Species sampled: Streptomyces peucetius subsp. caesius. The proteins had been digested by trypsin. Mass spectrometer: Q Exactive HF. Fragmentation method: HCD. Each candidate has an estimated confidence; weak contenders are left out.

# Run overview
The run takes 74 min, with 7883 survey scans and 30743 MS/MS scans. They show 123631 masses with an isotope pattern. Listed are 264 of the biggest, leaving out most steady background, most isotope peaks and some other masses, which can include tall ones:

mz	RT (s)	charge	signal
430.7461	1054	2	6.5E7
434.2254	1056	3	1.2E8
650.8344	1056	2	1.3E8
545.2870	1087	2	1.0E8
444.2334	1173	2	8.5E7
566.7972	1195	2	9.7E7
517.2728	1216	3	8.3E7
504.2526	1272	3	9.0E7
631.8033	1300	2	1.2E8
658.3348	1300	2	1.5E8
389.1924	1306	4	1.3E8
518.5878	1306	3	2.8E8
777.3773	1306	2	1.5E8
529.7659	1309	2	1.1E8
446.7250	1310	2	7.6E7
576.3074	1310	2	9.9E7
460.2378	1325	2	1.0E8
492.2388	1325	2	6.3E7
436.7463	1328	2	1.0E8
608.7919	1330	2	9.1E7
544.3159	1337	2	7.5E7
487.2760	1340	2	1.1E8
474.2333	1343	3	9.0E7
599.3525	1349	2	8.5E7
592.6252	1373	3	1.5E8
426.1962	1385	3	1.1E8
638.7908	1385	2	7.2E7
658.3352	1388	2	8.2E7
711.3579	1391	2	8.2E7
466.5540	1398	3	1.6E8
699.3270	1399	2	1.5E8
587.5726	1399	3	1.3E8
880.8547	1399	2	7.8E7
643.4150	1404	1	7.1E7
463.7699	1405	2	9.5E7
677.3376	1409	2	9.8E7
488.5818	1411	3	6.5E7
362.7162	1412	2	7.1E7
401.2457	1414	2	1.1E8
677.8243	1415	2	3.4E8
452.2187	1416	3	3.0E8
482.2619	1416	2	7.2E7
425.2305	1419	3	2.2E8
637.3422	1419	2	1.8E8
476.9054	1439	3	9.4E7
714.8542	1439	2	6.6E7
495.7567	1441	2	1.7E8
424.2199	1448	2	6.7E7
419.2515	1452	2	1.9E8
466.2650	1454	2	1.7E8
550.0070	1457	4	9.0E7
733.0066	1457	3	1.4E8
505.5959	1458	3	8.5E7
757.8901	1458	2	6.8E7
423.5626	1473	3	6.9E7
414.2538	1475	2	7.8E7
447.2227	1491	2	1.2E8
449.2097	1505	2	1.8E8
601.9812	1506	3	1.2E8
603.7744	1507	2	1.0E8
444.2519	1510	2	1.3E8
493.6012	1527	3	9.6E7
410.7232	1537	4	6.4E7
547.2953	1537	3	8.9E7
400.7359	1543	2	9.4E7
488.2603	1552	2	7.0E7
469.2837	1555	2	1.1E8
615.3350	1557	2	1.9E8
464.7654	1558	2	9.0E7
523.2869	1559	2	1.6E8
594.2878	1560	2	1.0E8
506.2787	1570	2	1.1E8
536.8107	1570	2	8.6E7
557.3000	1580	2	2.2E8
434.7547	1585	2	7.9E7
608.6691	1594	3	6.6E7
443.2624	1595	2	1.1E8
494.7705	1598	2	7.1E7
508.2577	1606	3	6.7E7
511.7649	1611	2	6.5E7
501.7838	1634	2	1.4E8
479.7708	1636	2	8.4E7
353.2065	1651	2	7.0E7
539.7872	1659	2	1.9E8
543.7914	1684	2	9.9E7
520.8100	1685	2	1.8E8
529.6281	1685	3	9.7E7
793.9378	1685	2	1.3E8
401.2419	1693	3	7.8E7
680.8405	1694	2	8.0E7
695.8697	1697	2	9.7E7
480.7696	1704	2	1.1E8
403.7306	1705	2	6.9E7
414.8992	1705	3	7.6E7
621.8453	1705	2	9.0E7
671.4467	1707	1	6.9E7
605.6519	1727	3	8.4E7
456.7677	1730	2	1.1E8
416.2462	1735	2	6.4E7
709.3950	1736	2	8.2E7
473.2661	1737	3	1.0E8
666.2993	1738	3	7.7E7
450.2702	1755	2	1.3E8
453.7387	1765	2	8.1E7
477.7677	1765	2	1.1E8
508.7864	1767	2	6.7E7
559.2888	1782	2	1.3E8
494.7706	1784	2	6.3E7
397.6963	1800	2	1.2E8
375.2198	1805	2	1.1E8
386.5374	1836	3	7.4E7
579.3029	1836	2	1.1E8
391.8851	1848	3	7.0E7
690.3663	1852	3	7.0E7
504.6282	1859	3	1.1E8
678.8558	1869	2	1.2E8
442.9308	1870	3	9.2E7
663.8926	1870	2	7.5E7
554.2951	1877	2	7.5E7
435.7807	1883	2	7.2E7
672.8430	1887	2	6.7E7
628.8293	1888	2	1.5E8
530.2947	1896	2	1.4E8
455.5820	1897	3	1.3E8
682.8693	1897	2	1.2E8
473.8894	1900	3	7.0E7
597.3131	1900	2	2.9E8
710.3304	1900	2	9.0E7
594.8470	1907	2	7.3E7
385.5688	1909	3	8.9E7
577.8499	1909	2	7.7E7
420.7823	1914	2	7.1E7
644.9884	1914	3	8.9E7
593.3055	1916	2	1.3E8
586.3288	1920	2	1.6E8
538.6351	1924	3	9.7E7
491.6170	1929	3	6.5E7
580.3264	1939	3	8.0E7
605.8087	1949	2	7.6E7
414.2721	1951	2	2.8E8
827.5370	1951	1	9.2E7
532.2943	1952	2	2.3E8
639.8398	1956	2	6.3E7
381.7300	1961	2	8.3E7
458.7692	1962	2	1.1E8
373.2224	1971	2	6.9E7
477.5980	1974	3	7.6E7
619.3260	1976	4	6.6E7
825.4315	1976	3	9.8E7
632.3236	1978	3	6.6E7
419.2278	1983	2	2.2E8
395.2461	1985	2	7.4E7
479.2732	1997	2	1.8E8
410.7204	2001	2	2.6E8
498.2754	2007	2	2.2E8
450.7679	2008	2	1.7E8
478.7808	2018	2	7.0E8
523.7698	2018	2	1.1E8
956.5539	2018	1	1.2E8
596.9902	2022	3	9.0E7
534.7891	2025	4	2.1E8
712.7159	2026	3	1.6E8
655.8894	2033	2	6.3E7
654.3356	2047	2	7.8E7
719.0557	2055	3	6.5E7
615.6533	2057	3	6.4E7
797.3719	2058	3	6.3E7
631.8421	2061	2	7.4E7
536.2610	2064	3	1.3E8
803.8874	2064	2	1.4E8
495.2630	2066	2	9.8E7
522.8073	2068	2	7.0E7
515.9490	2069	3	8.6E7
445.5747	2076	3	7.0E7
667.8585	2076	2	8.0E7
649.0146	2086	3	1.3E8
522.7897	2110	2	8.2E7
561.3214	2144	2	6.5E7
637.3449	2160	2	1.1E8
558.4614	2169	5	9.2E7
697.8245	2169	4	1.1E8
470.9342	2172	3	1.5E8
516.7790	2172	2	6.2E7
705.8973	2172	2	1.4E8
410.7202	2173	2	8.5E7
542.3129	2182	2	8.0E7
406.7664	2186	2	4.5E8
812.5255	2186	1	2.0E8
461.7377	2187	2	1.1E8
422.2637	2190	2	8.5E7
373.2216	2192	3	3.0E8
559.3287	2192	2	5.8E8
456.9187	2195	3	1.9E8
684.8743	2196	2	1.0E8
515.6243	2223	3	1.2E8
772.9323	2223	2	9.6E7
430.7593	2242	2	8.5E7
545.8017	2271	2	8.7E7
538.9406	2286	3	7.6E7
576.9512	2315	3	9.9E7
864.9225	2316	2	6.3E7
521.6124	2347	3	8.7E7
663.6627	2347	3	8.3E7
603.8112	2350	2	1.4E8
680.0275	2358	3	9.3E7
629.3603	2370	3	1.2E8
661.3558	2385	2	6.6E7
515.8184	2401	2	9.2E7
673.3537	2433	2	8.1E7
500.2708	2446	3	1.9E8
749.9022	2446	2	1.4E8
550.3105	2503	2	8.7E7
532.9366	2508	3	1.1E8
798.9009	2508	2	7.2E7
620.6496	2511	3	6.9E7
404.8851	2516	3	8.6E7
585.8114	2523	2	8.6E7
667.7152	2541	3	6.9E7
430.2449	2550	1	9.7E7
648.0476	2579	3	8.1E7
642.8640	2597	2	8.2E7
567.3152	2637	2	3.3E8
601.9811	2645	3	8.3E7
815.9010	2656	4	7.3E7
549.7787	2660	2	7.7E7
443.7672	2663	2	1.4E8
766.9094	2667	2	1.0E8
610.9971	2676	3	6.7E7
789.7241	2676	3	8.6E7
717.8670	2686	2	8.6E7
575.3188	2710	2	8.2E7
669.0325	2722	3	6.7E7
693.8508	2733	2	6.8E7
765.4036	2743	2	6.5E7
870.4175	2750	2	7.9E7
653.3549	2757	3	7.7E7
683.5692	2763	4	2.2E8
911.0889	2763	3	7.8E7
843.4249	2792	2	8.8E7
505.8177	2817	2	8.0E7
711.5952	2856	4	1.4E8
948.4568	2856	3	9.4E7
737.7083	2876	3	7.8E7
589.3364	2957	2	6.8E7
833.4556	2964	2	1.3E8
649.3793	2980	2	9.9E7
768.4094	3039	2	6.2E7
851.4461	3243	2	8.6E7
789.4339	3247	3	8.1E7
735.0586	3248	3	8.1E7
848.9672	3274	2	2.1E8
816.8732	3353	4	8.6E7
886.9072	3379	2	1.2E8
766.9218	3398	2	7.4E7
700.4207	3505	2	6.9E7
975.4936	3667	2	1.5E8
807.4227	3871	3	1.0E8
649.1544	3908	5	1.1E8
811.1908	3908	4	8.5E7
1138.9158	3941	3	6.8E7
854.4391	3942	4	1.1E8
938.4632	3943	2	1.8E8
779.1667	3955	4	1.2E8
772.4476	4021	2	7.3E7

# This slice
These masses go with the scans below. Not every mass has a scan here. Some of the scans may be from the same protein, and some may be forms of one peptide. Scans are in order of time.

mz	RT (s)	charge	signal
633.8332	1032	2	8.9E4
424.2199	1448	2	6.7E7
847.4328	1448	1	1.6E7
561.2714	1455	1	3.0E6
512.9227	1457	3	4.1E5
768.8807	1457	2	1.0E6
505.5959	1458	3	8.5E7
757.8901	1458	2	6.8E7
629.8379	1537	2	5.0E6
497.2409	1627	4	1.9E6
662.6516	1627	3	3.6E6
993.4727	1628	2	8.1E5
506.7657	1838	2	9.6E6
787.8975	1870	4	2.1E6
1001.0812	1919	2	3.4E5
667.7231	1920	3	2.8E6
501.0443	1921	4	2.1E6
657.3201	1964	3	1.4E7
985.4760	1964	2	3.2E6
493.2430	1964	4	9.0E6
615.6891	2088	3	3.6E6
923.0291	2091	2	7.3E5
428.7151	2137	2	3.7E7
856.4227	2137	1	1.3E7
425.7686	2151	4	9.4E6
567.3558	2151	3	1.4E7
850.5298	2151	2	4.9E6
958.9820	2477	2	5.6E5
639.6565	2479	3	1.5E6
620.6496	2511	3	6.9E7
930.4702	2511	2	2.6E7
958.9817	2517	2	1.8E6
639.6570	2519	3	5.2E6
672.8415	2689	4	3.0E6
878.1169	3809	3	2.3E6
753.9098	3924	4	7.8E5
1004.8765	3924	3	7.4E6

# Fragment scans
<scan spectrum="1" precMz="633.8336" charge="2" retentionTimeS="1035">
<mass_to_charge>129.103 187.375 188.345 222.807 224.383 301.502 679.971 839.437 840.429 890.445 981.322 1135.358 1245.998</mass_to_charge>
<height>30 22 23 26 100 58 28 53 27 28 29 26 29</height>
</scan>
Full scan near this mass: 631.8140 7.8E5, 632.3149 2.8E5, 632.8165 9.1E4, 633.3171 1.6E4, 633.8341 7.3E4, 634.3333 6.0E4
Assignment: KQGNPVAGGGEPR, toss-up, 60%
Ions assigned:
- 839.437: y9

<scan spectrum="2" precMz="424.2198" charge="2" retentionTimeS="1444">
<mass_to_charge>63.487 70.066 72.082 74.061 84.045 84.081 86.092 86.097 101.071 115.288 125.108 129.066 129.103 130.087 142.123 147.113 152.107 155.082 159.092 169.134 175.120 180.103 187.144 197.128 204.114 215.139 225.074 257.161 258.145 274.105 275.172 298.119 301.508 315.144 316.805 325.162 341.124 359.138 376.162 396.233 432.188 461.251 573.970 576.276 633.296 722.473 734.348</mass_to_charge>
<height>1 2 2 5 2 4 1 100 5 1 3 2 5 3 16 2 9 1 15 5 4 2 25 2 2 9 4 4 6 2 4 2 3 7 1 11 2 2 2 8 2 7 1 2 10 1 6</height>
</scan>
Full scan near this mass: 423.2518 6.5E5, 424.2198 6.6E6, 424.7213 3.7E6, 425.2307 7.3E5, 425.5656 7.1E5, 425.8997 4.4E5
Assignment: LTGDWQK, near certain, 99%
From: Small ribosomal subunit protein bS16 (rpsP, A0ABY6ICD4)
Ions assigned:
- 147.113: y1
- 275.172: y2
- 461.251: y3
- 576.276: y4
- 633.296: y5
- 734.348: y6
- 215.139: b2
- 129.103: y1-H2O
- 130.087: y1-NH3
- 257.161: y2-H2O
- 258.145: y2-NH3
- 197.128: b2-H2O
- 187.144: a2
- 274.105: int(TGD)
- 315.144: int(WQ)
- 359.138: int(GDW)
- 74.061: immonium T
- 84.045: immonium Q-NH3
- 84.081: immonium K-NH3
- 86.097: immonium L/I
- 101.071: immonium Q
- 159.092: immonium W

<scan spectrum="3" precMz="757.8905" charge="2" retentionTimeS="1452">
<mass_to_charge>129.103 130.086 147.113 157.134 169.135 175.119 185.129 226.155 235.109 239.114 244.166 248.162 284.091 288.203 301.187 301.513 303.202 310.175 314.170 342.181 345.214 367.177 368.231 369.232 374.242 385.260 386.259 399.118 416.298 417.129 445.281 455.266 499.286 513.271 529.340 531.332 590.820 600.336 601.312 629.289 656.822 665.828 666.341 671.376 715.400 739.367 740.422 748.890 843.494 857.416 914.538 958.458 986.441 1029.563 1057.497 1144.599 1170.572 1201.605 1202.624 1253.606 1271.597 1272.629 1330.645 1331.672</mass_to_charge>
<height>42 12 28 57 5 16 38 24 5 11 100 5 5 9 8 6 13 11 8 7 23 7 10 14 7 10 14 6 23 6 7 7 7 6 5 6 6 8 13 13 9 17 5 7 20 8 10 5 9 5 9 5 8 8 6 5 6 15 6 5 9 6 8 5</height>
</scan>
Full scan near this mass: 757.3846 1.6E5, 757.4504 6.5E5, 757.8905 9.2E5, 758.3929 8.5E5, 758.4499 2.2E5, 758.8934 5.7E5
Assignment: ALEGDDAKGEAITPK, near certain, 99%
From: Small ribosomal subunit protein bS16 (rpsP, A0ABY6ICD4)
Ions assigned:
- 147.113: y1
- 244.166: y2
- 345.214: y3
- 529.340: y5
- 715.400: y7
- 843.494: y8
- 914.538: y9
- 1029.563: y10
- 1144.599: y11
- 1201.605: y12
- 601.312: y12 2+
- 1330.645: y13
- 665.828: y13 2+
- 185.129: b2
- 314.170: b3
- 857.416: b9
- 986.441: b10
- 1057.497: b11
- 1170.572: b12
- 1271.597: b13
- 129.103: y1-H2O
- 130.086: y1-NH3
- 226.155: y2-H2O
- 656.822: y13-H2O 2+
- 1253.606: b13-H2O
- 157.134: a2
- 748.890: prec-H2O 2+
- 417.129: int(EGDD)

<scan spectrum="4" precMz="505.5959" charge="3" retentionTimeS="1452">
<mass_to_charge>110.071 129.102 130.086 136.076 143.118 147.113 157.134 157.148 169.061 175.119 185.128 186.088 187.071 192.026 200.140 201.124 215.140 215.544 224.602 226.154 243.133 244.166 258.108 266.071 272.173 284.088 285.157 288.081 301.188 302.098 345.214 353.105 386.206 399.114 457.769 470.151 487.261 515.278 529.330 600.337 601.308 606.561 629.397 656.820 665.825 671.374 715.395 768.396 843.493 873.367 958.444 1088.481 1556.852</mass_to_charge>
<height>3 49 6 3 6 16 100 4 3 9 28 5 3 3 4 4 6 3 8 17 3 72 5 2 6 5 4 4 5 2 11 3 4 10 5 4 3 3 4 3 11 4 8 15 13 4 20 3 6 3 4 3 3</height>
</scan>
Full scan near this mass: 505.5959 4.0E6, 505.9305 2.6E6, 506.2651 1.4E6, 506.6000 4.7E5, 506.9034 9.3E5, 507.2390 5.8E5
The same neutral mass as scan 3, in a different charge state and at about the same time. Shared peaks include scan 3's y1, y2, y3, y5, y7, y8, y12 2+ and y13 2+.
Assignment: ALEGDDAKGEAITPK, near certain, 99%
From: Small ribosomal subunit protein bS16 (rpsP, A0ABY6ICD4)
Ions assigned:
- 147.113: y1
- 244.166: y2
- 345.214: y3
- 529.330: y5
- 715.395: y7
- 843.493: y8
- 457.769: y9 2+
- 515.278: y10 2+
- 601.308: y12 2+
- 665.825: y13 2+
- 185.128: b2
- 129.102: y1-H2O
- 130.086: y1-NH3
- 226.154: y2-H2O
- 656.820: y13-H2O 2+
- 157.134: a2
- 169.061: int(EG-H2O)
- 187.071: int(EG)
- 200.140: int(AK)
- 215.140: int(IT)
- 243.133: int(LE)
- 258.108: int(GEA)
- 284.088: int(EGD-H2O)
- 288.081: int(GDD)
- 302.098: int(EGD)
- 386.206: int(AKGE)

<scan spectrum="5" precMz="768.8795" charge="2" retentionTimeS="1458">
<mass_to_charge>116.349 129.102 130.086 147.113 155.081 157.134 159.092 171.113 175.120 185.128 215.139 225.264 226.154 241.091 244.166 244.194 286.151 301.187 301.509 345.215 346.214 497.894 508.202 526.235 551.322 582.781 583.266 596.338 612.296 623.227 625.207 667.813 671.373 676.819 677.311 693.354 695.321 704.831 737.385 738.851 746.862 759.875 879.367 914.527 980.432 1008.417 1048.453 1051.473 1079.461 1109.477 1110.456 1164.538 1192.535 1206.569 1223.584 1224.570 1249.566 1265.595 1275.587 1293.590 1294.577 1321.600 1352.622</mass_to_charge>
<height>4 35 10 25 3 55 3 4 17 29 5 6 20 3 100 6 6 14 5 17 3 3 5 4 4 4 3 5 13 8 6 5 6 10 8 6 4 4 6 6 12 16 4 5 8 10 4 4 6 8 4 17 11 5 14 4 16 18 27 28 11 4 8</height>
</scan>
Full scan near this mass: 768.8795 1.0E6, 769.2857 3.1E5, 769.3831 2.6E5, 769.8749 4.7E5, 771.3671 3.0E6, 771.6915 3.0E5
Compared with scan 3, the neutral mass is about 21.98 Da heavier. Shared peaks include that scan's b2, y1, y2, y3 and y9. Shifted by that mass: scan 3's b10 to 1008.417, b11 to 1079.461, b12 to 1192.535, b13 to 1293.590, y12 to 1223.584.
Assignment: ALEGDDAKGEAITPK with a sodium ion in place of a proton (+21.982 Da); the site is not settled, very likely, 90%
From: Small ribosomal subunit protein bS16 (rpsP, A0ABY6ICD4)
Ions assigned:
- 147.113: y1
- 244.166: y2
- 345.215: y3
- 914.527: y9
- 1223.584: y12
- 612.296: y12 2+
- 1352.622: y13
- 676.819: y13 2+
- 185.128: b2
- 508.202: b5
- 623.227: b6
- 879.367: b9
- 1008.417: b10
- 1079.461: b11
- 1192.535: b12
- 1293.590: b13
- 129.102: y1-H2O
- 130.086: y1-NH3
- 226.154: y2-H2O
- 1206.569: y12-NH3
- 667.813: y13-H2O 2+
- 1275.587: b13-H2O
- 157.134: a2
- 980.432: a10
- 1265.595: a13
- 759.875: prec-H2O 2+
- 215.139: int(IT)

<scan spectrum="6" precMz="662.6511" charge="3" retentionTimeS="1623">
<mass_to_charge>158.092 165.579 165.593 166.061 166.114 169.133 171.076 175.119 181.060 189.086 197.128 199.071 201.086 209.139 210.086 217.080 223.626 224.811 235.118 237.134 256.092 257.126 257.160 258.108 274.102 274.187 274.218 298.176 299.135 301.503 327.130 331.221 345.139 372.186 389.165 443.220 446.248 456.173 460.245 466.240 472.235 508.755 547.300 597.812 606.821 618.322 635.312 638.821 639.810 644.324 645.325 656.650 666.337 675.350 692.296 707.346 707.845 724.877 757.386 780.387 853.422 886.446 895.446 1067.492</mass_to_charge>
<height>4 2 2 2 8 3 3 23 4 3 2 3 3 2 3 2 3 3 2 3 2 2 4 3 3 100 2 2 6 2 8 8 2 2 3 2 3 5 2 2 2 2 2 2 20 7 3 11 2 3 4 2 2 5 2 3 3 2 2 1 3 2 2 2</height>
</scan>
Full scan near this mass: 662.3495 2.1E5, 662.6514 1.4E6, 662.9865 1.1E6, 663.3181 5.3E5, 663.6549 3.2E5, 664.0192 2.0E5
Assignment: ESGAEVHPVTLTGM[Oxidation]DDRR, near certain, 99%
Ions assigned:
- 175.119: y1
- 331.221: y2
- 166.114: y2 2+
- 446.248: y3
- 223.626: y3 2+
- 638.821: y11 2+
- 707.346: y12 2+
- 217.080: b2
- 274.102: b3
- 345.139: b4
- 639.810: b13 2+
- 158.092: y1-NH3
- 606.821: y11-CH4SO 2+
- 675.350: y12-CH4SO 2+
- 199.071: b2-H2O
- 256.092: b3-H2O
- 327.130: b4-H2O
- 456.173: b5-H2O
- 692.296: b7-H2O
- 189.086: a2
- 656.650: prec-H2O 3+
- 258.108: int(GAE)
- 298.176: int(PVT)
- 707.845: y12 2+ isotope

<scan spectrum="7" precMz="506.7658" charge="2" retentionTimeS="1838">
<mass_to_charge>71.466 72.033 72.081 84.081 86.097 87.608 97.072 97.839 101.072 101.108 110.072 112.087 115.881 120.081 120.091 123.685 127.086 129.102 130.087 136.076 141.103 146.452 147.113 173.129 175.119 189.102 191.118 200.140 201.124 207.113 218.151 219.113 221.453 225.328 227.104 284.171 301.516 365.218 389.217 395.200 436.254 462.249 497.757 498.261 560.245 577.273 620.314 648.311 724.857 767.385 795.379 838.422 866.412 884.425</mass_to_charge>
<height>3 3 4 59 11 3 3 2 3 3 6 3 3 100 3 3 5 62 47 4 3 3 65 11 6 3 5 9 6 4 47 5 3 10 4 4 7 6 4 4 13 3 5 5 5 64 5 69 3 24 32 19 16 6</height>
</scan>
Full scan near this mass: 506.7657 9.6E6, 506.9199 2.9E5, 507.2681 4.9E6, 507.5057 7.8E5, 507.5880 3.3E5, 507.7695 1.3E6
Assignment: RASFDAFAK, near certain, 99%
From: Small ribosomal subunit protein bS16 (rpsP, A0ABY6ICD4)
Ions assigned:
- 147.113: y1
- 218.151: y2
- 365.218: y3
- 436.254: y4
- 462.249: b4
- 577.273: b5
- 648.311: b6
- 795.379: b7
- 866.412: b8
- 129.102: y1-H2O
- 130.087: y1-NH3
- 200.140: y2-H2O
- 201.124: y2-NH3
- 560.245: b5-NH3
- 620.314: a6
- 767.385: a7
- 838.422: a8
- 497.757: prec-H2O 2+
- 191.118: int(AF-CO)
- 219.113: int(AF)
- 84.081: immonium K-NH3
- 101.108: immonium K
- 112.087: immonium R-NH3
- 120.081: immonium F
- 498.261: prec-H2O 2+ isotope

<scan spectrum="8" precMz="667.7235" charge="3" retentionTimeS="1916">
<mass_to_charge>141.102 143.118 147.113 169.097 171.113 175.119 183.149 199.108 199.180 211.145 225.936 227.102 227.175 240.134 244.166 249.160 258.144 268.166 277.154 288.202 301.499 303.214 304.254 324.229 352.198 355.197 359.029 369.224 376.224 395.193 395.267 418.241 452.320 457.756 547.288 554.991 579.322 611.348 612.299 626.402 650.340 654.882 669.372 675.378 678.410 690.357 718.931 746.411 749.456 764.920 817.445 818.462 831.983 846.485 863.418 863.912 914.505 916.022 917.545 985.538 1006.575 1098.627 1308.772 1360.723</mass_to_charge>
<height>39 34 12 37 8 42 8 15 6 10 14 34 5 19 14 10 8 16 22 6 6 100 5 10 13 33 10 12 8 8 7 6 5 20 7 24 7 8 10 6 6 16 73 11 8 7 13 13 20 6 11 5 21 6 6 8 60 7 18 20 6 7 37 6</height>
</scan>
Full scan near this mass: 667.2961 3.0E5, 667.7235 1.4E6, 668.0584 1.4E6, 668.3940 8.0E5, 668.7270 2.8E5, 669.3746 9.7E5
Assignment: GLPAPEKPLLAPAAKEDKR, near certain, 99%
From: Small ribosomal subunit protein bS16 (rpsP, A0ABY6ICD4)
Ions assigned:
- 175.119: y1
- 303.214: y2
- 418.241: y3
- 547.288: y4
- 675.378: y5
- 746.411: y6
- 817.445: y7
- 914.505: y8
- 457.756: y8 2+
- 985.538: y9
- 1098.627: y10
- 1308.772: y12
- 654.882: y12 2+
- 718.931: y13 2+
- 831.983: y15 2+
- 916.022: y17 2+
- 171.113: b2
- 268.166: b3
- 143.118: a2
- 141.102: int(PA-CO)
- 169.097: int(PA)
- 183.149: int(LP-CO)
- 199.108: int(PE-CO)
- 199.180: int(LL-CO)
- 211.145: int(LP)
- 227.102: int(PE)
- 227.175: int(LL)
- 240.134: int(APA)
- 258.144: int(EK)
- 324.229: int(PLL)
- 355.197: int(PEK)
- 395.193: int(PAPE)
- 395.267: int(PLLA)
- 452.320: int(KPLL)
- 612.299: int(PAAKED)

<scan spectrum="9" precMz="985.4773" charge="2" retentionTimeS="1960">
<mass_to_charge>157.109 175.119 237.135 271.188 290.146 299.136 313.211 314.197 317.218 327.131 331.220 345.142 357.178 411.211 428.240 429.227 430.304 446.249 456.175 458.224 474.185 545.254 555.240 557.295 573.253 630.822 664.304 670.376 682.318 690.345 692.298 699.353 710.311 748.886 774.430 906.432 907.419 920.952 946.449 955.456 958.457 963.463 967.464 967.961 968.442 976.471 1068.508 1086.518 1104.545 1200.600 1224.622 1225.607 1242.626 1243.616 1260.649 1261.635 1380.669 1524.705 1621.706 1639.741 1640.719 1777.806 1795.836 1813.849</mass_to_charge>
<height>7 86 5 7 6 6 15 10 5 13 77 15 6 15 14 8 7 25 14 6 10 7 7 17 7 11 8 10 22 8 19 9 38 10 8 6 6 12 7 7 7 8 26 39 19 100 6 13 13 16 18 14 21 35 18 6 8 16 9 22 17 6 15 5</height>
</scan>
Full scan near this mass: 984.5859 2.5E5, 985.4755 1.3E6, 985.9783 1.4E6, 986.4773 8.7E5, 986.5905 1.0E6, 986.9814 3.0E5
Relative to scan 6, the neutral mass is about 15.99 Da lighter. Shared peaks include that scan's b4, y1, y2 and y3. Shifted by that mass, divided by the ion's charge: that scan's y11 2+ to 630.822, y12 2+ to 699.353.
Assignment: ESGAEVHPVTLTGMDDRR, near certain, 99%
Ions assigned:
- 175.119: y1
- 331.220: y2
- 446.249: y3
- 963.463: y8
- 1260.649: y11
- 630.822: y11 2+
- 699.353: y12 2+
- 748.886: y13 2+
- 920.952: y17 2+
- 345.142: b4
- 474.185: b5
- 573.253: b6
- 710.311: b7
- 906.432: b9
- 1524.705: b15
- 1639.741: b16
- 1795.836: b17
- 157.109: y1-H2O
- 313.211: y2-H2O
- 314.197: y2-NH3
- 428.240: y3-H2O
- 429.227: y3-NH3
- 946.449: y8-NH3
- 1242.626: y11-H2O
- 1243.616: y11-NH3
- 1380.669: y12-NH3
- 690.345: y12-H2O 2+
- 327.131: b4-H2O
- 456.175: b5-H2O
- 555.240: b6-H2O
- 692.298: b7-H2O
- 1621.706: b16-H2O
- 1777.806: b17-H2O
- 545.254: a6
- 682.318: a7
- 976.471: prec-H2O 2+
- 237.135: int(VH)
- 357.178: int(GAEV)

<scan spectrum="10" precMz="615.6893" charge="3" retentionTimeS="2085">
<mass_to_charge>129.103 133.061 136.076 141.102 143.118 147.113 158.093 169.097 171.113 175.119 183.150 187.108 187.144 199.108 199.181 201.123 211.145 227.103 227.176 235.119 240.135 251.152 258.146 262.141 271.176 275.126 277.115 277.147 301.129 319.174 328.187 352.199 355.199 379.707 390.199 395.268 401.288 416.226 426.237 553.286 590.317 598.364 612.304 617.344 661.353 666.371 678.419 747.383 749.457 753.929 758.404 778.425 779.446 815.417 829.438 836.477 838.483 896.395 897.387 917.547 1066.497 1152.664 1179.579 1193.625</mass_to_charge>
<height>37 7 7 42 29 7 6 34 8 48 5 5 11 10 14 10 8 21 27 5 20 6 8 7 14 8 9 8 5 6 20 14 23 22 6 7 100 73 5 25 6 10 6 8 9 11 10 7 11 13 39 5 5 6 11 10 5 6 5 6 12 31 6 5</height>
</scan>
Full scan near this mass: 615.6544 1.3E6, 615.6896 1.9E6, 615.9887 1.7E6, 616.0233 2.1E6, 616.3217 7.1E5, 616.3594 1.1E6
Against scan 8, this peptide measures about 156.10 Da lighter. Shared peaks include scan 8's b2. Moved by the same mass: scan 8's y2 to 147.113 (y1 here), y3 to 262.141 (y2 here), y6 to 590.317 (y5 here), y7 to 661.353 (y6 here), y8 to 758.404 (y7 here).
Assignment: GLPAPEKPLLAPAAKEDK, near certain, 99%
From: Small ribosomal subunit protein bS16 (rpsP, A0ABY6ICD4)
Ions assigned:
- 147.113: y1
- 262.141: y2
- 590.317: y5
- 661.353: y6
- 758.404: y7
- 379.707: y7 2+
- 829.438: y8
- 1152.664: y11
- 753.929: y14 2+
- 171.113: b2
- 129.103: y1-H2O
- 143.118: a2
Probable co-eluting peptide: TLHHYDEIGLLHPSGR (3+), giving y1 175.119, y3 319.174, b3 352.199, y4 416.226, y5 553.286, y6 666.371, y8 836.477, b7 896.395, b9 1066.497, b10 1179.579, y11 1193.625

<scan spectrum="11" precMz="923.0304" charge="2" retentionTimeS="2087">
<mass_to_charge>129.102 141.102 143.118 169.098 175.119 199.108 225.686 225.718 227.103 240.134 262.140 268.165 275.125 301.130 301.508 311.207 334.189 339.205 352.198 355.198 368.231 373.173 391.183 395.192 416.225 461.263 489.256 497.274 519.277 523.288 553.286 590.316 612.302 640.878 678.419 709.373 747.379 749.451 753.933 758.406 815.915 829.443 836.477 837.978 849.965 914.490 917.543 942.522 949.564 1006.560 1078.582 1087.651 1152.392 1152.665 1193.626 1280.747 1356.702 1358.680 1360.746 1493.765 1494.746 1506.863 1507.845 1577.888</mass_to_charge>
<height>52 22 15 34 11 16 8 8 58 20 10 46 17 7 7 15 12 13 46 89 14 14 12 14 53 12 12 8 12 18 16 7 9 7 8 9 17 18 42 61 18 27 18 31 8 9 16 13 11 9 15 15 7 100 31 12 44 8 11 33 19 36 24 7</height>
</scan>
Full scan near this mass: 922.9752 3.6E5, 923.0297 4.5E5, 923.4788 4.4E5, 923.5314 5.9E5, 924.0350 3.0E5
The same neutral mass as scan 10, in a different charge state and at about the same time. Recurring here: scan 10's y2, y5, y7, y8, y11 and y14 2+.
Assignment: GLPAPEKPLLAPAAKEDK, near certain, 99%
From: Small ribosomal subunit protein bS16 (rpsP, A0ABY6ICD4)
Ions assigned:
- 262.140: y2
- 391.183: y3
- 519.277: y4
- 590.316: y5
- 758.406: y7
- 829.443: y8
- 942.522: y9
- 1152.665: y11
- 1280.747: y12
- 640.878: y12 2+
- 1506.863: y14
- 753.933: y14 2+
- 1577.888: y15
- 837.978: y16 2+
- 268.165: b3
- 339.205: b4
- 1087.651: b11
- 849.965: b17 2+
- 129.102: y1-H2O
- 373.173: y3-H2O
- 143.118: a2
- 311.207: a4
- 240.134: int(APA)
- 355.198: int(PEK)
- 368.231: int(PAAK)
- 395.192: int(PAPE)
- 497.274: int(PAAKE)
- 523.288: int(PAPEK)
- 612.302: int(PAAKED)
- 678.419: int(PEKPLL)
Probable co-eluting peptide: TLHHYDEIGLLHPSGR (2+), giving y1 175.119, b3 352.198, y4 416.225, b4 489.256, y5 553.286, y8 836.477, y9 949.564, y11 1193.626

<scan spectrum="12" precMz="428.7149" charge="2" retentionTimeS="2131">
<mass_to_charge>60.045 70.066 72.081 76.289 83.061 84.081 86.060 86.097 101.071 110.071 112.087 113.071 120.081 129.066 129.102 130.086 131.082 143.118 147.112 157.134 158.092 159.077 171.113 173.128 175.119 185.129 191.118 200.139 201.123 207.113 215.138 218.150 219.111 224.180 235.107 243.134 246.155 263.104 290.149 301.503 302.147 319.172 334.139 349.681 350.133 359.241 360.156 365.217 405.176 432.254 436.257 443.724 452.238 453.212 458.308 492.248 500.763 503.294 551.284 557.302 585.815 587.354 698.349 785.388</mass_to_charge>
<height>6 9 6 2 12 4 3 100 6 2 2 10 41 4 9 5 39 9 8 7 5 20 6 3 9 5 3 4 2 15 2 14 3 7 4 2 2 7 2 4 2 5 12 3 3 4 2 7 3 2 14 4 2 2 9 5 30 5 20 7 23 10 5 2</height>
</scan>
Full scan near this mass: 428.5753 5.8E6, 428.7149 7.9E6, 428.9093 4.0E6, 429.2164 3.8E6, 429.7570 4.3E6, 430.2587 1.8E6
Relative to scan 7, this peptide measures about 156.10 Da lighter. Recurring here: scan 7's y1, y2, y3 and y4.
Assignment: ASFDAFAK, near certain, 99%
From: Small ribosomal subunit protein bS16 (rpsP, A0ABY6ICD4)
Ions assigned:
- 147.112: y1
- 218.150: y2
- 365.217: y3
- 436.257: y4
- 551.284: y5
- 698.349: y6
- 349.681: y6 2+
- 785.388: y7
- 159.077: b2
- 129.102: y1-H2O
- 130.086: y1-NH3
- 200.139: y2-H2O
- 201.123: y2-NH3
- 131.082: a2
- 290.149: int(AFA)
- 334.139: int(FDA)
- 350.133: int(SFD)
- 405.176: int(DAFA)
- 60.045: immonium S
- 84.081: immonium K-NH3
- 120.081: immonium F

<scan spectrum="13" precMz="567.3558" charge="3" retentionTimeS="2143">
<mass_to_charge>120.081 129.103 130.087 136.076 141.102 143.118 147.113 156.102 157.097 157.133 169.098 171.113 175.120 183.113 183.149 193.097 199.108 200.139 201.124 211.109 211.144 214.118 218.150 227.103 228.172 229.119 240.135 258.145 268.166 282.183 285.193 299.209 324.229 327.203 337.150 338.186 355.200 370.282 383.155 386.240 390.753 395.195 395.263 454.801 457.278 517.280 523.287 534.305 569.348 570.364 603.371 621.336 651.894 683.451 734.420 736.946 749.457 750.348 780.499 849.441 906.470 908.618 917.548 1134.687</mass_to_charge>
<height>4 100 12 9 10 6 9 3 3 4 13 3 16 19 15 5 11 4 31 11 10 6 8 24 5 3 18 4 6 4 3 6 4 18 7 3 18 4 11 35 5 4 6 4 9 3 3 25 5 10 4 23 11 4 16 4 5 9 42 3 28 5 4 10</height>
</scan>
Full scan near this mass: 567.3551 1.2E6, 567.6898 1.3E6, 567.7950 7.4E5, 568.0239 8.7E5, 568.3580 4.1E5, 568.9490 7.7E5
Assignment: VKGLPAPEKPLLAPAAK, near certain, 99%
From: Small ribosomal subunit protein bS16 (rpsP, A0ABY6ICD4)
Ions assigned:
- 147.113: y1
- 218.150: y2
- 386.240: y4
- 457.278: y5
- 570.364: y6
- 683.451: y7
- 780.499: y8
- 390.753: y8 2+
- 454.801: y9 2+
- 1134.687: y11
- 603.371: y12 2+
- 651.894: y13 2+
- 736.946: y15 2+
- 228.172: b2
- 285.193: b3
- 129.103: y1-H2O
- 130.087: y1-NH3
- 200.139: y2-H2O
- 201.124: y2-NH3
- 211.144: b2-NH3
- 268.166: b3-NH3
- 240.135: int(APA)
- 282.183: int(LPA)
- 299.209: int(KGL)
- 324.229: int(PLL)
- 355.200: int(PEK)
- 395.195: int(PAPE)
- 395.263: int(PLLA)
- 523.287: int(PAPEK)

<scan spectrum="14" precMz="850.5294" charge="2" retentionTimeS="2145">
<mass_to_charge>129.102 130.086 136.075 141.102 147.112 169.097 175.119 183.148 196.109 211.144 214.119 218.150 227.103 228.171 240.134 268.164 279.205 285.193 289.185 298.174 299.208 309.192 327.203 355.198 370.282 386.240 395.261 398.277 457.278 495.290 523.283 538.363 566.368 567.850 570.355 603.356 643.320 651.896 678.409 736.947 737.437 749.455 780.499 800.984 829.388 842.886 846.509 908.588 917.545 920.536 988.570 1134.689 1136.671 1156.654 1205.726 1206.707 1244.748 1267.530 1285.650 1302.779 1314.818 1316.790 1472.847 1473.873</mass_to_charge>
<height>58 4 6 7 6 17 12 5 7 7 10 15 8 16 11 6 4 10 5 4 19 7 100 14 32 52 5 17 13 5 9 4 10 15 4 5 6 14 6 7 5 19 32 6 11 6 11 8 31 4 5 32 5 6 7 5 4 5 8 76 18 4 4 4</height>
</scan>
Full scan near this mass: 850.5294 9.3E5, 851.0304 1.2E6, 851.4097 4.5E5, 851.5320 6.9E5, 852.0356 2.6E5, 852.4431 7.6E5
Same neutral mass as scan 13, at another charge and at about the same time. Recurring here: scan 13's y2, y4, y5, y6, y8, y11, y13 2+ and y15 2+.
Assignment: VKGLPAPEKPLLAPAAK, near certain, 99%
From: Small ribosomal subunit protein bS16 (rpsP, A0ABY6ICD4)
Ions assigned:
- 147.112: y1
- 218.150: y2
- 289.185: y3
- 386.240: y4
- 457.278: y5
- 570.355: y6
- 780.499: y8
- 908.588: y9
- 1134.689: y11
- 567.850: y11 2+
- 1205.726: y12
- 1302.779: y13
- 651.896: y13 2+
- 736.947: y15 2+
- 800.984: y16 2+
- 228.171: b2
- 285.193: b3
- 398.277: b4
- 566.368: b6
- 1314.818: b13
- 129.102: y1-H2O
- 130.086: y1-NH3
- 211.144: b2-NH3
- 268.164: b3-NH3
- 370.282: a4
- 141.102: int(PA-CO)
- 169.097: int(PA)
- 227.103: int(PE)
- 240.134: int(APA)
- 299.208: int(KGL)
- 355.198: int(PEK)

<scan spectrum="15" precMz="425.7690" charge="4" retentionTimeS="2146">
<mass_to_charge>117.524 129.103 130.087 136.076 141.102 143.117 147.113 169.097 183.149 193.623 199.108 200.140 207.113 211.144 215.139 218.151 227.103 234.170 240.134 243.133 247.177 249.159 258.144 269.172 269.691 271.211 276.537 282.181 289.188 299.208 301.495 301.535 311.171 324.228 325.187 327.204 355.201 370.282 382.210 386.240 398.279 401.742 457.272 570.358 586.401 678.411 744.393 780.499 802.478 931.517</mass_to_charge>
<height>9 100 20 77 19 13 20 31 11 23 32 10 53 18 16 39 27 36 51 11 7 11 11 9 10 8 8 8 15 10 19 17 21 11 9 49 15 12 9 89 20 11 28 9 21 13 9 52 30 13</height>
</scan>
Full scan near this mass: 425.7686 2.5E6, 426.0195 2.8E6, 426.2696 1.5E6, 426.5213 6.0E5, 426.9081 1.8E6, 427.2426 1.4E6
The same neutral mass as scan 13, at another charge and at about the same time. The peaks in common include that scan's y1, y2, y4, y5, y6 and y8.
Assignment: VKGLPAPEKPLLAPAAK, near certain, 99%
From: Small ribosomal subunit protein bS16 (rpsP, A0ABY6ICD4)
Ions assigned:
- 147.113: y1
- 218.151: y2
- 289.188: y3
- 386.240: y4
- 193.623: y4 2+
- 457.272: y5
- 570.358: y6
- 780.499: y8
- 398.279: b4
- 129.103: y1-H2O
- 130.087: y1-NH3
- 200.140: y2-H2O
- 211.144: b2-NH3
- 370.282: a4
- 240.134: int(APA)
- 282.181: int(LPA)
- 299.208: int(KGL)
- 311.171: int(APAA)
- 324.228: int(PLL)
- 355.201: int(PEK)

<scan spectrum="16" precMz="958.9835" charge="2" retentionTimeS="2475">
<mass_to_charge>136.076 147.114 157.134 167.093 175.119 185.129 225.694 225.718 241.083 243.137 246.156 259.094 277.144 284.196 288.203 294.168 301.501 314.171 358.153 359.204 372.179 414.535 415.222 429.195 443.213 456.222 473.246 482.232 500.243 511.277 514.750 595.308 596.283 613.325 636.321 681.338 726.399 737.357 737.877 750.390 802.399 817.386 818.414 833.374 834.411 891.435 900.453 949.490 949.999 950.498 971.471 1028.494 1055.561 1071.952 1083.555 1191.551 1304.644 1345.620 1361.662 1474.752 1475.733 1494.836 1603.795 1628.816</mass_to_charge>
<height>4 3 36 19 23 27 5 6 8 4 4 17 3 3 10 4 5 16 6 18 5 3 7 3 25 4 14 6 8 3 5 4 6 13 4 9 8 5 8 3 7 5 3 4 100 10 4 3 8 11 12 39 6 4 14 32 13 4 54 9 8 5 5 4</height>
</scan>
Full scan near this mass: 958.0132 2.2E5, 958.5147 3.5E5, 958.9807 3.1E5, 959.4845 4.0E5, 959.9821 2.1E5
Assignment: AIEEIGLYH[Carbamidomethyl]PTYNPSR, very likely, 90%
From: Small ribosomal subunit protein bS16 (rpsP, A0ABY6ICD4)
Ions assigned:
- 175.119: y1
- 359.204: y3
- 473.246: y4
- 636.321: y5
- 737.357: y6
- 834.411: y7
- 1028.494: y8
- 514.750: y8 2+
- 1191.551: y9
- 596.283: y9 2+
- 1304.644: y10
- 1361.662: y11
- 681.338: y11 2+
- 1474.752: y12
- 737.877: y12 2+
- 1603.795: y13
- 802.399: y13 2+
- 185.129: b2
- 314.171: b3
- 443.213: b4
- 613.325: b6
- 726.399: b7
- 1083.555: b9
- 456.222: y4-NH3
- 817.386: y7-NH3
- 595.308: b6-H2O
- 157.134: a2
- 415.222: a4
- 1055.561: a9
- 241.083: int(EE-H2O)
- 243.137: int(IE)
- 259.094: int(EE)
- 284.196: int(IGL)
- 358.153: int(YH[Carbamidomethyl])
- 372.179: int(IEE)
- 136.076: immonium Y

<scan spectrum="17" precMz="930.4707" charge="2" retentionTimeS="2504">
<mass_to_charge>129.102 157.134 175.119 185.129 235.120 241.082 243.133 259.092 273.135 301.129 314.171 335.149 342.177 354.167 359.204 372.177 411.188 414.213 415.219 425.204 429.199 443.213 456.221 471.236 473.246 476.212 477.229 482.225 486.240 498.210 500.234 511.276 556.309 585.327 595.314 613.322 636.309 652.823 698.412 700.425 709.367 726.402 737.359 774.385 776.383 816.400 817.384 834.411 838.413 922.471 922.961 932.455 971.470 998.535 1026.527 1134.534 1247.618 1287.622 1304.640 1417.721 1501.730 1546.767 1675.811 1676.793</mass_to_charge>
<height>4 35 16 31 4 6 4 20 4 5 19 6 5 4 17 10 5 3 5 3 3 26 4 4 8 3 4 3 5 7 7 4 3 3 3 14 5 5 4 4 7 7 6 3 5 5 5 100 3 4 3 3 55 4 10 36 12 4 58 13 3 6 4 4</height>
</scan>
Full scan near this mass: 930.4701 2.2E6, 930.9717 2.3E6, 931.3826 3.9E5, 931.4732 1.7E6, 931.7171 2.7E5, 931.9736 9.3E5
Against scan 16, the neutral mass is about 57.03 Da lighter. Shared peaks include scan 16's b6, b7, y1, y3, y4, y5, y6 and y7. Shifted by that mass, divided by the ion's charge: scan 16's b9 to 1026.527, y8 to 971.470, y8 2+ to 486.240, y9 to 1134.534, y10 to 1247.618.
Assignment: AIEEIGLYHPTYNPSR, near certain, 99%
From: Small ribosomal subunit protein bS16 (rpsP, A0ABY6ICD4)
Ions assigned:
- 175.119: y1
- 359.204: y3
- 473.246: y4
- 636.309: y5
- 737.359: y6
- 834.411: y7
- 971.470: y8
- 486.240: y8 2+
- 1134.534: y9
- 1247.618: y10
- 1304.640: y11
- 652.823: y11 2+
- 1417.721: y12
- 709.367: y12 2+
- 1546.767: y13
- 1675.811: y14
- 838.413: y14 2+
- 185.129: b2
- 314.171: b3
- 443.213: b4
- 613.322: b6
- 726.402: b7
- 1026.527: b9
- 1501.730: b13
- 342.177: y3-NH3
- 456.221: y4-NH3
- 816.400: y7-H2O
- 817.384: y7-NH3
- 477.229: y8-H2O 2+
- 1287.622: y11-NH3
- 425.204: b4-H2O
- 595.314: b6-H2O
- 157.134: a2
- 415.219: a4
- 585.327: a6
- 698.412: a7
- 998.535: a9
- 235.120: int(HP)
- 241.082: int(EE-H2O)
- 243.133: int(IE)
- 259.092: int(EE)
- 273.135: int(YH-CO)
- 301.129: int(YH)
- 354.167: int(IEE-H2O)
- 372.177: int(IEE)
- 414.213: int(LYH)
- 429.199: int(EEIG)
- 471.236: int(GLYH)
- 476.212: int(PTYN)

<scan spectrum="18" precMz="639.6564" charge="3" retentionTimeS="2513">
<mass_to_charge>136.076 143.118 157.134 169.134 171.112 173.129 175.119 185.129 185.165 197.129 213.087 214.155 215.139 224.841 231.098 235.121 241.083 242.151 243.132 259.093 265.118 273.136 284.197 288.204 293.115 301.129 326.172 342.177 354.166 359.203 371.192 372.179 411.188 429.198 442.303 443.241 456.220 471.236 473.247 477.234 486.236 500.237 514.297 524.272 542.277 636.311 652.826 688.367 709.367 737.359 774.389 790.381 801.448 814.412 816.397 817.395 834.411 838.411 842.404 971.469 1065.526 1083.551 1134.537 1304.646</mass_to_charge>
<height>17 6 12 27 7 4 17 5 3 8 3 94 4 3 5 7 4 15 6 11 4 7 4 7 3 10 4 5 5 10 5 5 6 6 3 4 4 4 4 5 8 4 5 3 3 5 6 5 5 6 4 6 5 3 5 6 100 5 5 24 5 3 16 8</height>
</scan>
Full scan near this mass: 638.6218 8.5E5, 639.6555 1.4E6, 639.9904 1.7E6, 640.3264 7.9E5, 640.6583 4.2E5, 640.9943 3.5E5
The same neutral mass as scan 16, at another charge. A modification may sit on another residue here, which would move the fragments between the two sites. The peaks in common include scan 16's b9, y1, y3, y4, y5, y6 and y7.
Assignment: [Carbamidomethyl]-AIEEIGLYHPTYNPSR, likely, 65%
From: Small ribosomal subunit protein bS16 (rpsP, A0ABY6ICD4), if the peptide is right
Ions assigned:
- 175.119: y1
- 359.203: y3
- 473.247: y4
- 636.311: y5
- 737.359: y6
- 834.411: y7
- 971.469: y8
- 486.236: y8 2+
- 1134.537: y9
- 1304.646: y11
- 652.826: y11 2+
- 709.367: y12 2+
- 838.411: y14 2+
- 242.151: b2
- 371.192: b3
- 500.237: b4
- 1083.551: b9
- 542.277: b9 2+
- 342.177: y3-NH3
- 456.220: y4-NH3
- 816.397: y7-H2O
- 817.395: y7-NH3
- 477.234: y8-H2O 2+
- 1065.526: b9-H2O
- 214.155: a2
- 143.118: int(IG-CO)
- 171.112: int(IG)
- 215.139: int(IE-CO)
- 231.098: int(EE-CO)
- 235.121: int(HP)
- 241.083: int(EE-H2O)
- 243.132: int(IE)
- 259.093: int(EE)
- 265.118: int(TY)
- 273.136: int(YH-CO)
- 284.197: int(IGL)
- 301.129: int(YH)
- 354.166: int(IEE-H2O)
- 372.179: int(IEE)
- 429.198: int(EEIG)
- 471.236: int(GLYH)
- 136.076: immonium Y

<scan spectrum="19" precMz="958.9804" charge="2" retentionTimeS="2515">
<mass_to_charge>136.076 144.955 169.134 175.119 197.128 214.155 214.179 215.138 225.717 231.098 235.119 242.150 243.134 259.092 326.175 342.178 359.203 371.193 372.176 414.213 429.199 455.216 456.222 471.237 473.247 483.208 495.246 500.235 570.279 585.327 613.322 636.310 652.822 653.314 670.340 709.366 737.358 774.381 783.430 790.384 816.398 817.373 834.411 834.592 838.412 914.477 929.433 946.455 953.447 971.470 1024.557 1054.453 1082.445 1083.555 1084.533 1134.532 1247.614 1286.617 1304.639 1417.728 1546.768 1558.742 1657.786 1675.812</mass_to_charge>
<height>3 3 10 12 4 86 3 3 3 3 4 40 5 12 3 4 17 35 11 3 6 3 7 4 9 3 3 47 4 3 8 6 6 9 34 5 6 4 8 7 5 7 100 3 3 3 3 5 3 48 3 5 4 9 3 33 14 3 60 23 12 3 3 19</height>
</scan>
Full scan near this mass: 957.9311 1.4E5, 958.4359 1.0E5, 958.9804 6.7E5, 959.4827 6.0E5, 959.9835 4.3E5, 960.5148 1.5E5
The same precursor as scan 16. A modification may sit on another residue here, which would move the fragments between the two sites. The peaks in common include scan 16's b9, y1, y3, y4, y5, y6 and y7.
Assignment: [Carbamidomethyl]-AIEEIGLYHPTYNPSR, likely, 70%
From: Small ribosomal subunit protein bS16 (rpsP, A0ABY6ICD4), if the peptide is right
Ions assigned:
- 175.119: y1
- 359.203: y3
- 473.247: y4
- 636.310: y5
- 737.358: y6
- 834.411: y7
- 971.470: y8
- 1134.532: y9
- 1247.614: y10
- 1304.639: y11
- 652.822: y11 2+
- 1417.728: y12
- 709.366: y12 2+
- 1546.768: y13
- 1675.812: y14
- 838.412: y14 2+
- 242.150: b2
- 371.193: b3
- 500.235: b4
- 613.322: b5
- 670.340: b6
- 783.430: b7
- 1083.555: b9
- 1558.742: b13
- 342.178: y3-NH3
- 456.222: y4-NH3
- 816.398: y7-H2O
- 1286.617: y11-H2O
- 1657.786: y14-H2O
- 214.155: a2
- 585.327: a5
- 215.138: int(IE-CO)
- 231.098: int(EE-CO)
- 235.119: int(HP)
- 243.134: int(IE)
- 259.092: int(EE)
- 372.176: int(IEE)
- 414.213: int(LYH)
- 429.199: int(EEIG)
- 471.237: int(GLYH)
- 136.076: immonium Y

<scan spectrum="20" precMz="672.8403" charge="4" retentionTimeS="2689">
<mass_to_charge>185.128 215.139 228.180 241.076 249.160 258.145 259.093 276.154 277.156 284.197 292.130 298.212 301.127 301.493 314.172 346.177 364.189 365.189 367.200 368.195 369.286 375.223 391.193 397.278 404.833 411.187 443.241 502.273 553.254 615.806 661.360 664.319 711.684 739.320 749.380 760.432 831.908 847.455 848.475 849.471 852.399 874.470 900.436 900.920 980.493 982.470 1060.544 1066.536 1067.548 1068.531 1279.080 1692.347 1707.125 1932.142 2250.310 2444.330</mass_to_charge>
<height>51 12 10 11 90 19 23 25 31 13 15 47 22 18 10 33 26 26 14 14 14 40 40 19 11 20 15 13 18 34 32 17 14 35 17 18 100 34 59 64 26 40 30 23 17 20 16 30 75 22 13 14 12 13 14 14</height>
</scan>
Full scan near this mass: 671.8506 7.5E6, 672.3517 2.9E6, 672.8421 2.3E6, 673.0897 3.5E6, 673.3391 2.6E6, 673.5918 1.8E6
Compared with scan 16, the neutral mass is about 771.38 Da heavier. Shared peaks include that scan's b2 and b3. Shifted by that mass, divided by the ion's charge: scan 16's y8 2+ to 900.436 (y15 2+ here).
Assignment: AIEEIGLYHPTYNPSRIEVDSER, very likely, 90%
From: Small ribosomal subunit protein bS16 (rpsP, A0ABY6ICD4)
Ions assigned:
- 391.193: y3
- 364.189: y9 3+
- 831.908: y14 2+
- 900.436: y15 2+
- 711.684: y18 3+
- 749.380: y19 3+
- 185.128: b2
- 314.172: b3

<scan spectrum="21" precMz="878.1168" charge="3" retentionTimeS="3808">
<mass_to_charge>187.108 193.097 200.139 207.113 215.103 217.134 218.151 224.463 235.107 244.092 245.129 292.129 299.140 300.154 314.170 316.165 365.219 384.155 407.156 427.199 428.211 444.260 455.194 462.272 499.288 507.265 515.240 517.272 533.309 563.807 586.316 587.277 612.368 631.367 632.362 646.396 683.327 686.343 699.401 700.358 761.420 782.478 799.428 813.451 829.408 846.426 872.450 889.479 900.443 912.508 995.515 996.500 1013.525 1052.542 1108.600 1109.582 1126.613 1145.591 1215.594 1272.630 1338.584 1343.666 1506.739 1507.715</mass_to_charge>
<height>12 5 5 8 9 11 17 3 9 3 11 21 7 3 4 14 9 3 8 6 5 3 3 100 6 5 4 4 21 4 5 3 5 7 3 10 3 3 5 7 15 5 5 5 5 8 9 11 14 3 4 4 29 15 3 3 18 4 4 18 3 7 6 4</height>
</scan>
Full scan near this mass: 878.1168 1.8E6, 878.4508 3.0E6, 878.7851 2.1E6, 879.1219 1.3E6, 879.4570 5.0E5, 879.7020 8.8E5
Assignment: no peptide assigned

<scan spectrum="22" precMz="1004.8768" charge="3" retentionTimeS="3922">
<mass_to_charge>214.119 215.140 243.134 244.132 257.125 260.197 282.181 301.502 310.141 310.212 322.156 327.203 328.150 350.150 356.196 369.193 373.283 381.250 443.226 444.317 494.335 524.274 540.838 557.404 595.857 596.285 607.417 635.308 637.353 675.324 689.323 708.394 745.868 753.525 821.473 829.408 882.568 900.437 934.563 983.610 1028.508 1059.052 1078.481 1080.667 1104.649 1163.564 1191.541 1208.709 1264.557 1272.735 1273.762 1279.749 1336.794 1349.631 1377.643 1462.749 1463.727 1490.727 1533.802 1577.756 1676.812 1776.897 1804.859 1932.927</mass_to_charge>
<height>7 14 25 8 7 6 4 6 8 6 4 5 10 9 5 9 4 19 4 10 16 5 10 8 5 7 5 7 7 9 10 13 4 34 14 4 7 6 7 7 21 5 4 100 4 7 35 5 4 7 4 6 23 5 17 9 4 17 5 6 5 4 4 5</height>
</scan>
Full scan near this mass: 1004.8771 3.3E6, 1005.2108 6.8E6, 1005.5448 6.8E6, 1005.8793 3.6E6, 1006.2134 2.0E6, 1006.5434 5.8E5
Assignment: IEVDSERAQYWLSVGAQPTEPVLAILK, near certain, 99%
From: Small ribosomal subunit protein bS16 (rpsP, A0ABY6ICD4)
Ions assigned:
- 260.197: y2
- 373.283: y3
- 444.317: y4
- 557.404: y5
- 753.525: y7
- 882.568: y8
- 983.610: y9
- 1080.667: y10
- 540.838: y10 2+
- 1208.709: y11
- 1279.749: y12
- 1336.794: y13
- 243.134: b2
- 829.408: b7
- 900.437: b8
- 1028.508: b9
- 1191.541: b10
- 596.285: b10 2+
- 1377.643: b11
- 689.323: b11 2+
- 1490.727: b12
- 745.868: b12 2+
- 1577.756: b13
- 1676.812: b14
- 1804.859: b16
- 1932.927: b17
- 595.857: y11-H2O 2+
- 215.140: a2
- 1163.564: a10
- 1776.897: a16
- 257.125: int(GAQ)
- 310.141: int(PTE-H2O)
- 310.212: int(PVL)
- 322.156: int(YW-CO)
- 328.150: int(PTE)
- 350.150: int(YW)
- 356.196: int(VGAQ)
- 381.250: int(PVLA)
- 494.335: int(PVLAI)
- 524.274: int(PTEPV)
- 607.417: int(PVLAIL)
- 637.353: int(PTEPVL)

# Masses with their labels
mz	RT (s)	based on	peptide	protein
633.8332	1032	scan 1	KQGNPVAGGGEPR (uncertain)	-
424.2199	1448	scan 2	LTGDWQK	rpsP
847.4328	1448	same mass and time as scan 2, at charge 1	LTGDWQK	rpsP
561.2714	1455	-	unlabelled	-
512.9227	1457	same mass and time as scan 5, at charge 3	ALEGDDAKGEAITPK plus a sodium ion in place of a proton (+21.982 Da), site not determined	rpsP
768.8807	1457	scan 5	ALEGDDAKGEAITPK, carrying a sodium ion in place of a proton (+21.982 Da) at an undetermined site	rpsP
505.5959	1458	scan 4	ALEGDDAKGEAITPK	rpsP
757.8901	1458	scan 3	ALEGDDAKGEAITPK	rpsP
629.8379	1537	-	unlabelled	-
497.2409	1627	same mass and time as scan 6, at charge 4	ESGAEVHPVTLTGM[Oxidation]DDRR	-
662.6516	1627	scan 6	ESGAEVHPVTLTGM[Oxidation]DDRR	-
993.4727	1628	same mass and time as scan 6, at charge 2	ESGAEVHPVTLTGM[Oxidation]DDRR	-
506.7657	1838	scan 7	RASFDAFAK	rpsP
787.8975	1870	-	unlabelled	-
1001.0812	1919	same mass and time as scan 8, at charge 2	GLPAPEKPLLAPAAKEDKR	rpsP
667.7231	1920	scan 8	GLPAPEKPLLAPAAKEDKR	rpsP
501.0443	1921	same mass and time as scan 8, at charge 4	GLPAPEKPLLAPAAKEDKR	rpsP
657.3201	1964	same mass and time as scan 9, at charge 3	ESGAEVHPVTLTGMDDRR	-
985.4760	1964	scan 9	ESGAEVHPVTLTGMDDRR	-
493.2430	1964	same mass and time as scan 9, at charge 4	ESGAEVHPVTLTGMDDRR	-
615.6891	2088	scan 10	GLPAPEKPLLAPAAKEDK	rpsP
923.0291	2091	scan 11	GLPAPEKPLLAPAAKEDK	rpsP
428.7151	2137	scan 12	ASFDAFAK	rpsP
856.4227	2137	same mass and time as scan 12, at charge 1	ASFDAFAK	rpsP
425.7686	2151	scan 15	VKGLPAPEKPLLAPAAK	rpsP
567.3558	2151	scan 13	VKGLPAPEKPLLAPAAK	rpsP
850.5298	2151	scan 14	VKGLPAPEKPLLAPAAK	rpsP
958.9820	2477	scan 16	AIEEIGLYH[Carbamidomethyl]PTYNPSR	rpsP
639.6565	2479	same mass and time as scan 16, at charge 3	AIEEIGLYH[Carbamidomethyl]PTYNPSR	rpsP
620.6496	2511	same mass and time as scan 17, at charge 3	AIEEIGLYHPTYNPSR	rpsP
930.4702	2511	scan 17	AIEEIGLYHPTYNPSR	rpsP
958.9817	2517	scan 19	[Carbamidomethyl]-AIEEIGLYHPTYNPSR (uncertain)	rpsP, if the peptide is right
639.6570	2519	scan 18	[Carbamidomethyl]-AIEEIGLYHPTYNPSR (uncertain)	rpsP, if the peptide is right
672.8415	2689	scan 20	AIEEIGLYHPTYNPSRIEVDSER	rpsP
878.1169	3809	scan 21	unlabelled	-
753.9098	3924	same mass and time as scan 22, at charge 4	IEVDSERAQYWLSVGAQPTEPVLAILK	rpsP
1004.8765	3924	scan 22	IEVDSERAQYWLSVGAQPTEPVLAILK	rpsP

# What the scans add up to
- Scans 2, 3, 4, 5, 7, 8, 10, 11, 12, 13, 14, 15, 16, 17, 20 and 22: 10 peptides of Small ribosomal subunit protein bS16 (rpsP, A0ABY6ICD4). These scans cover residues 33-126 of its 149 residues. Scans 18 and 19 may belong here too.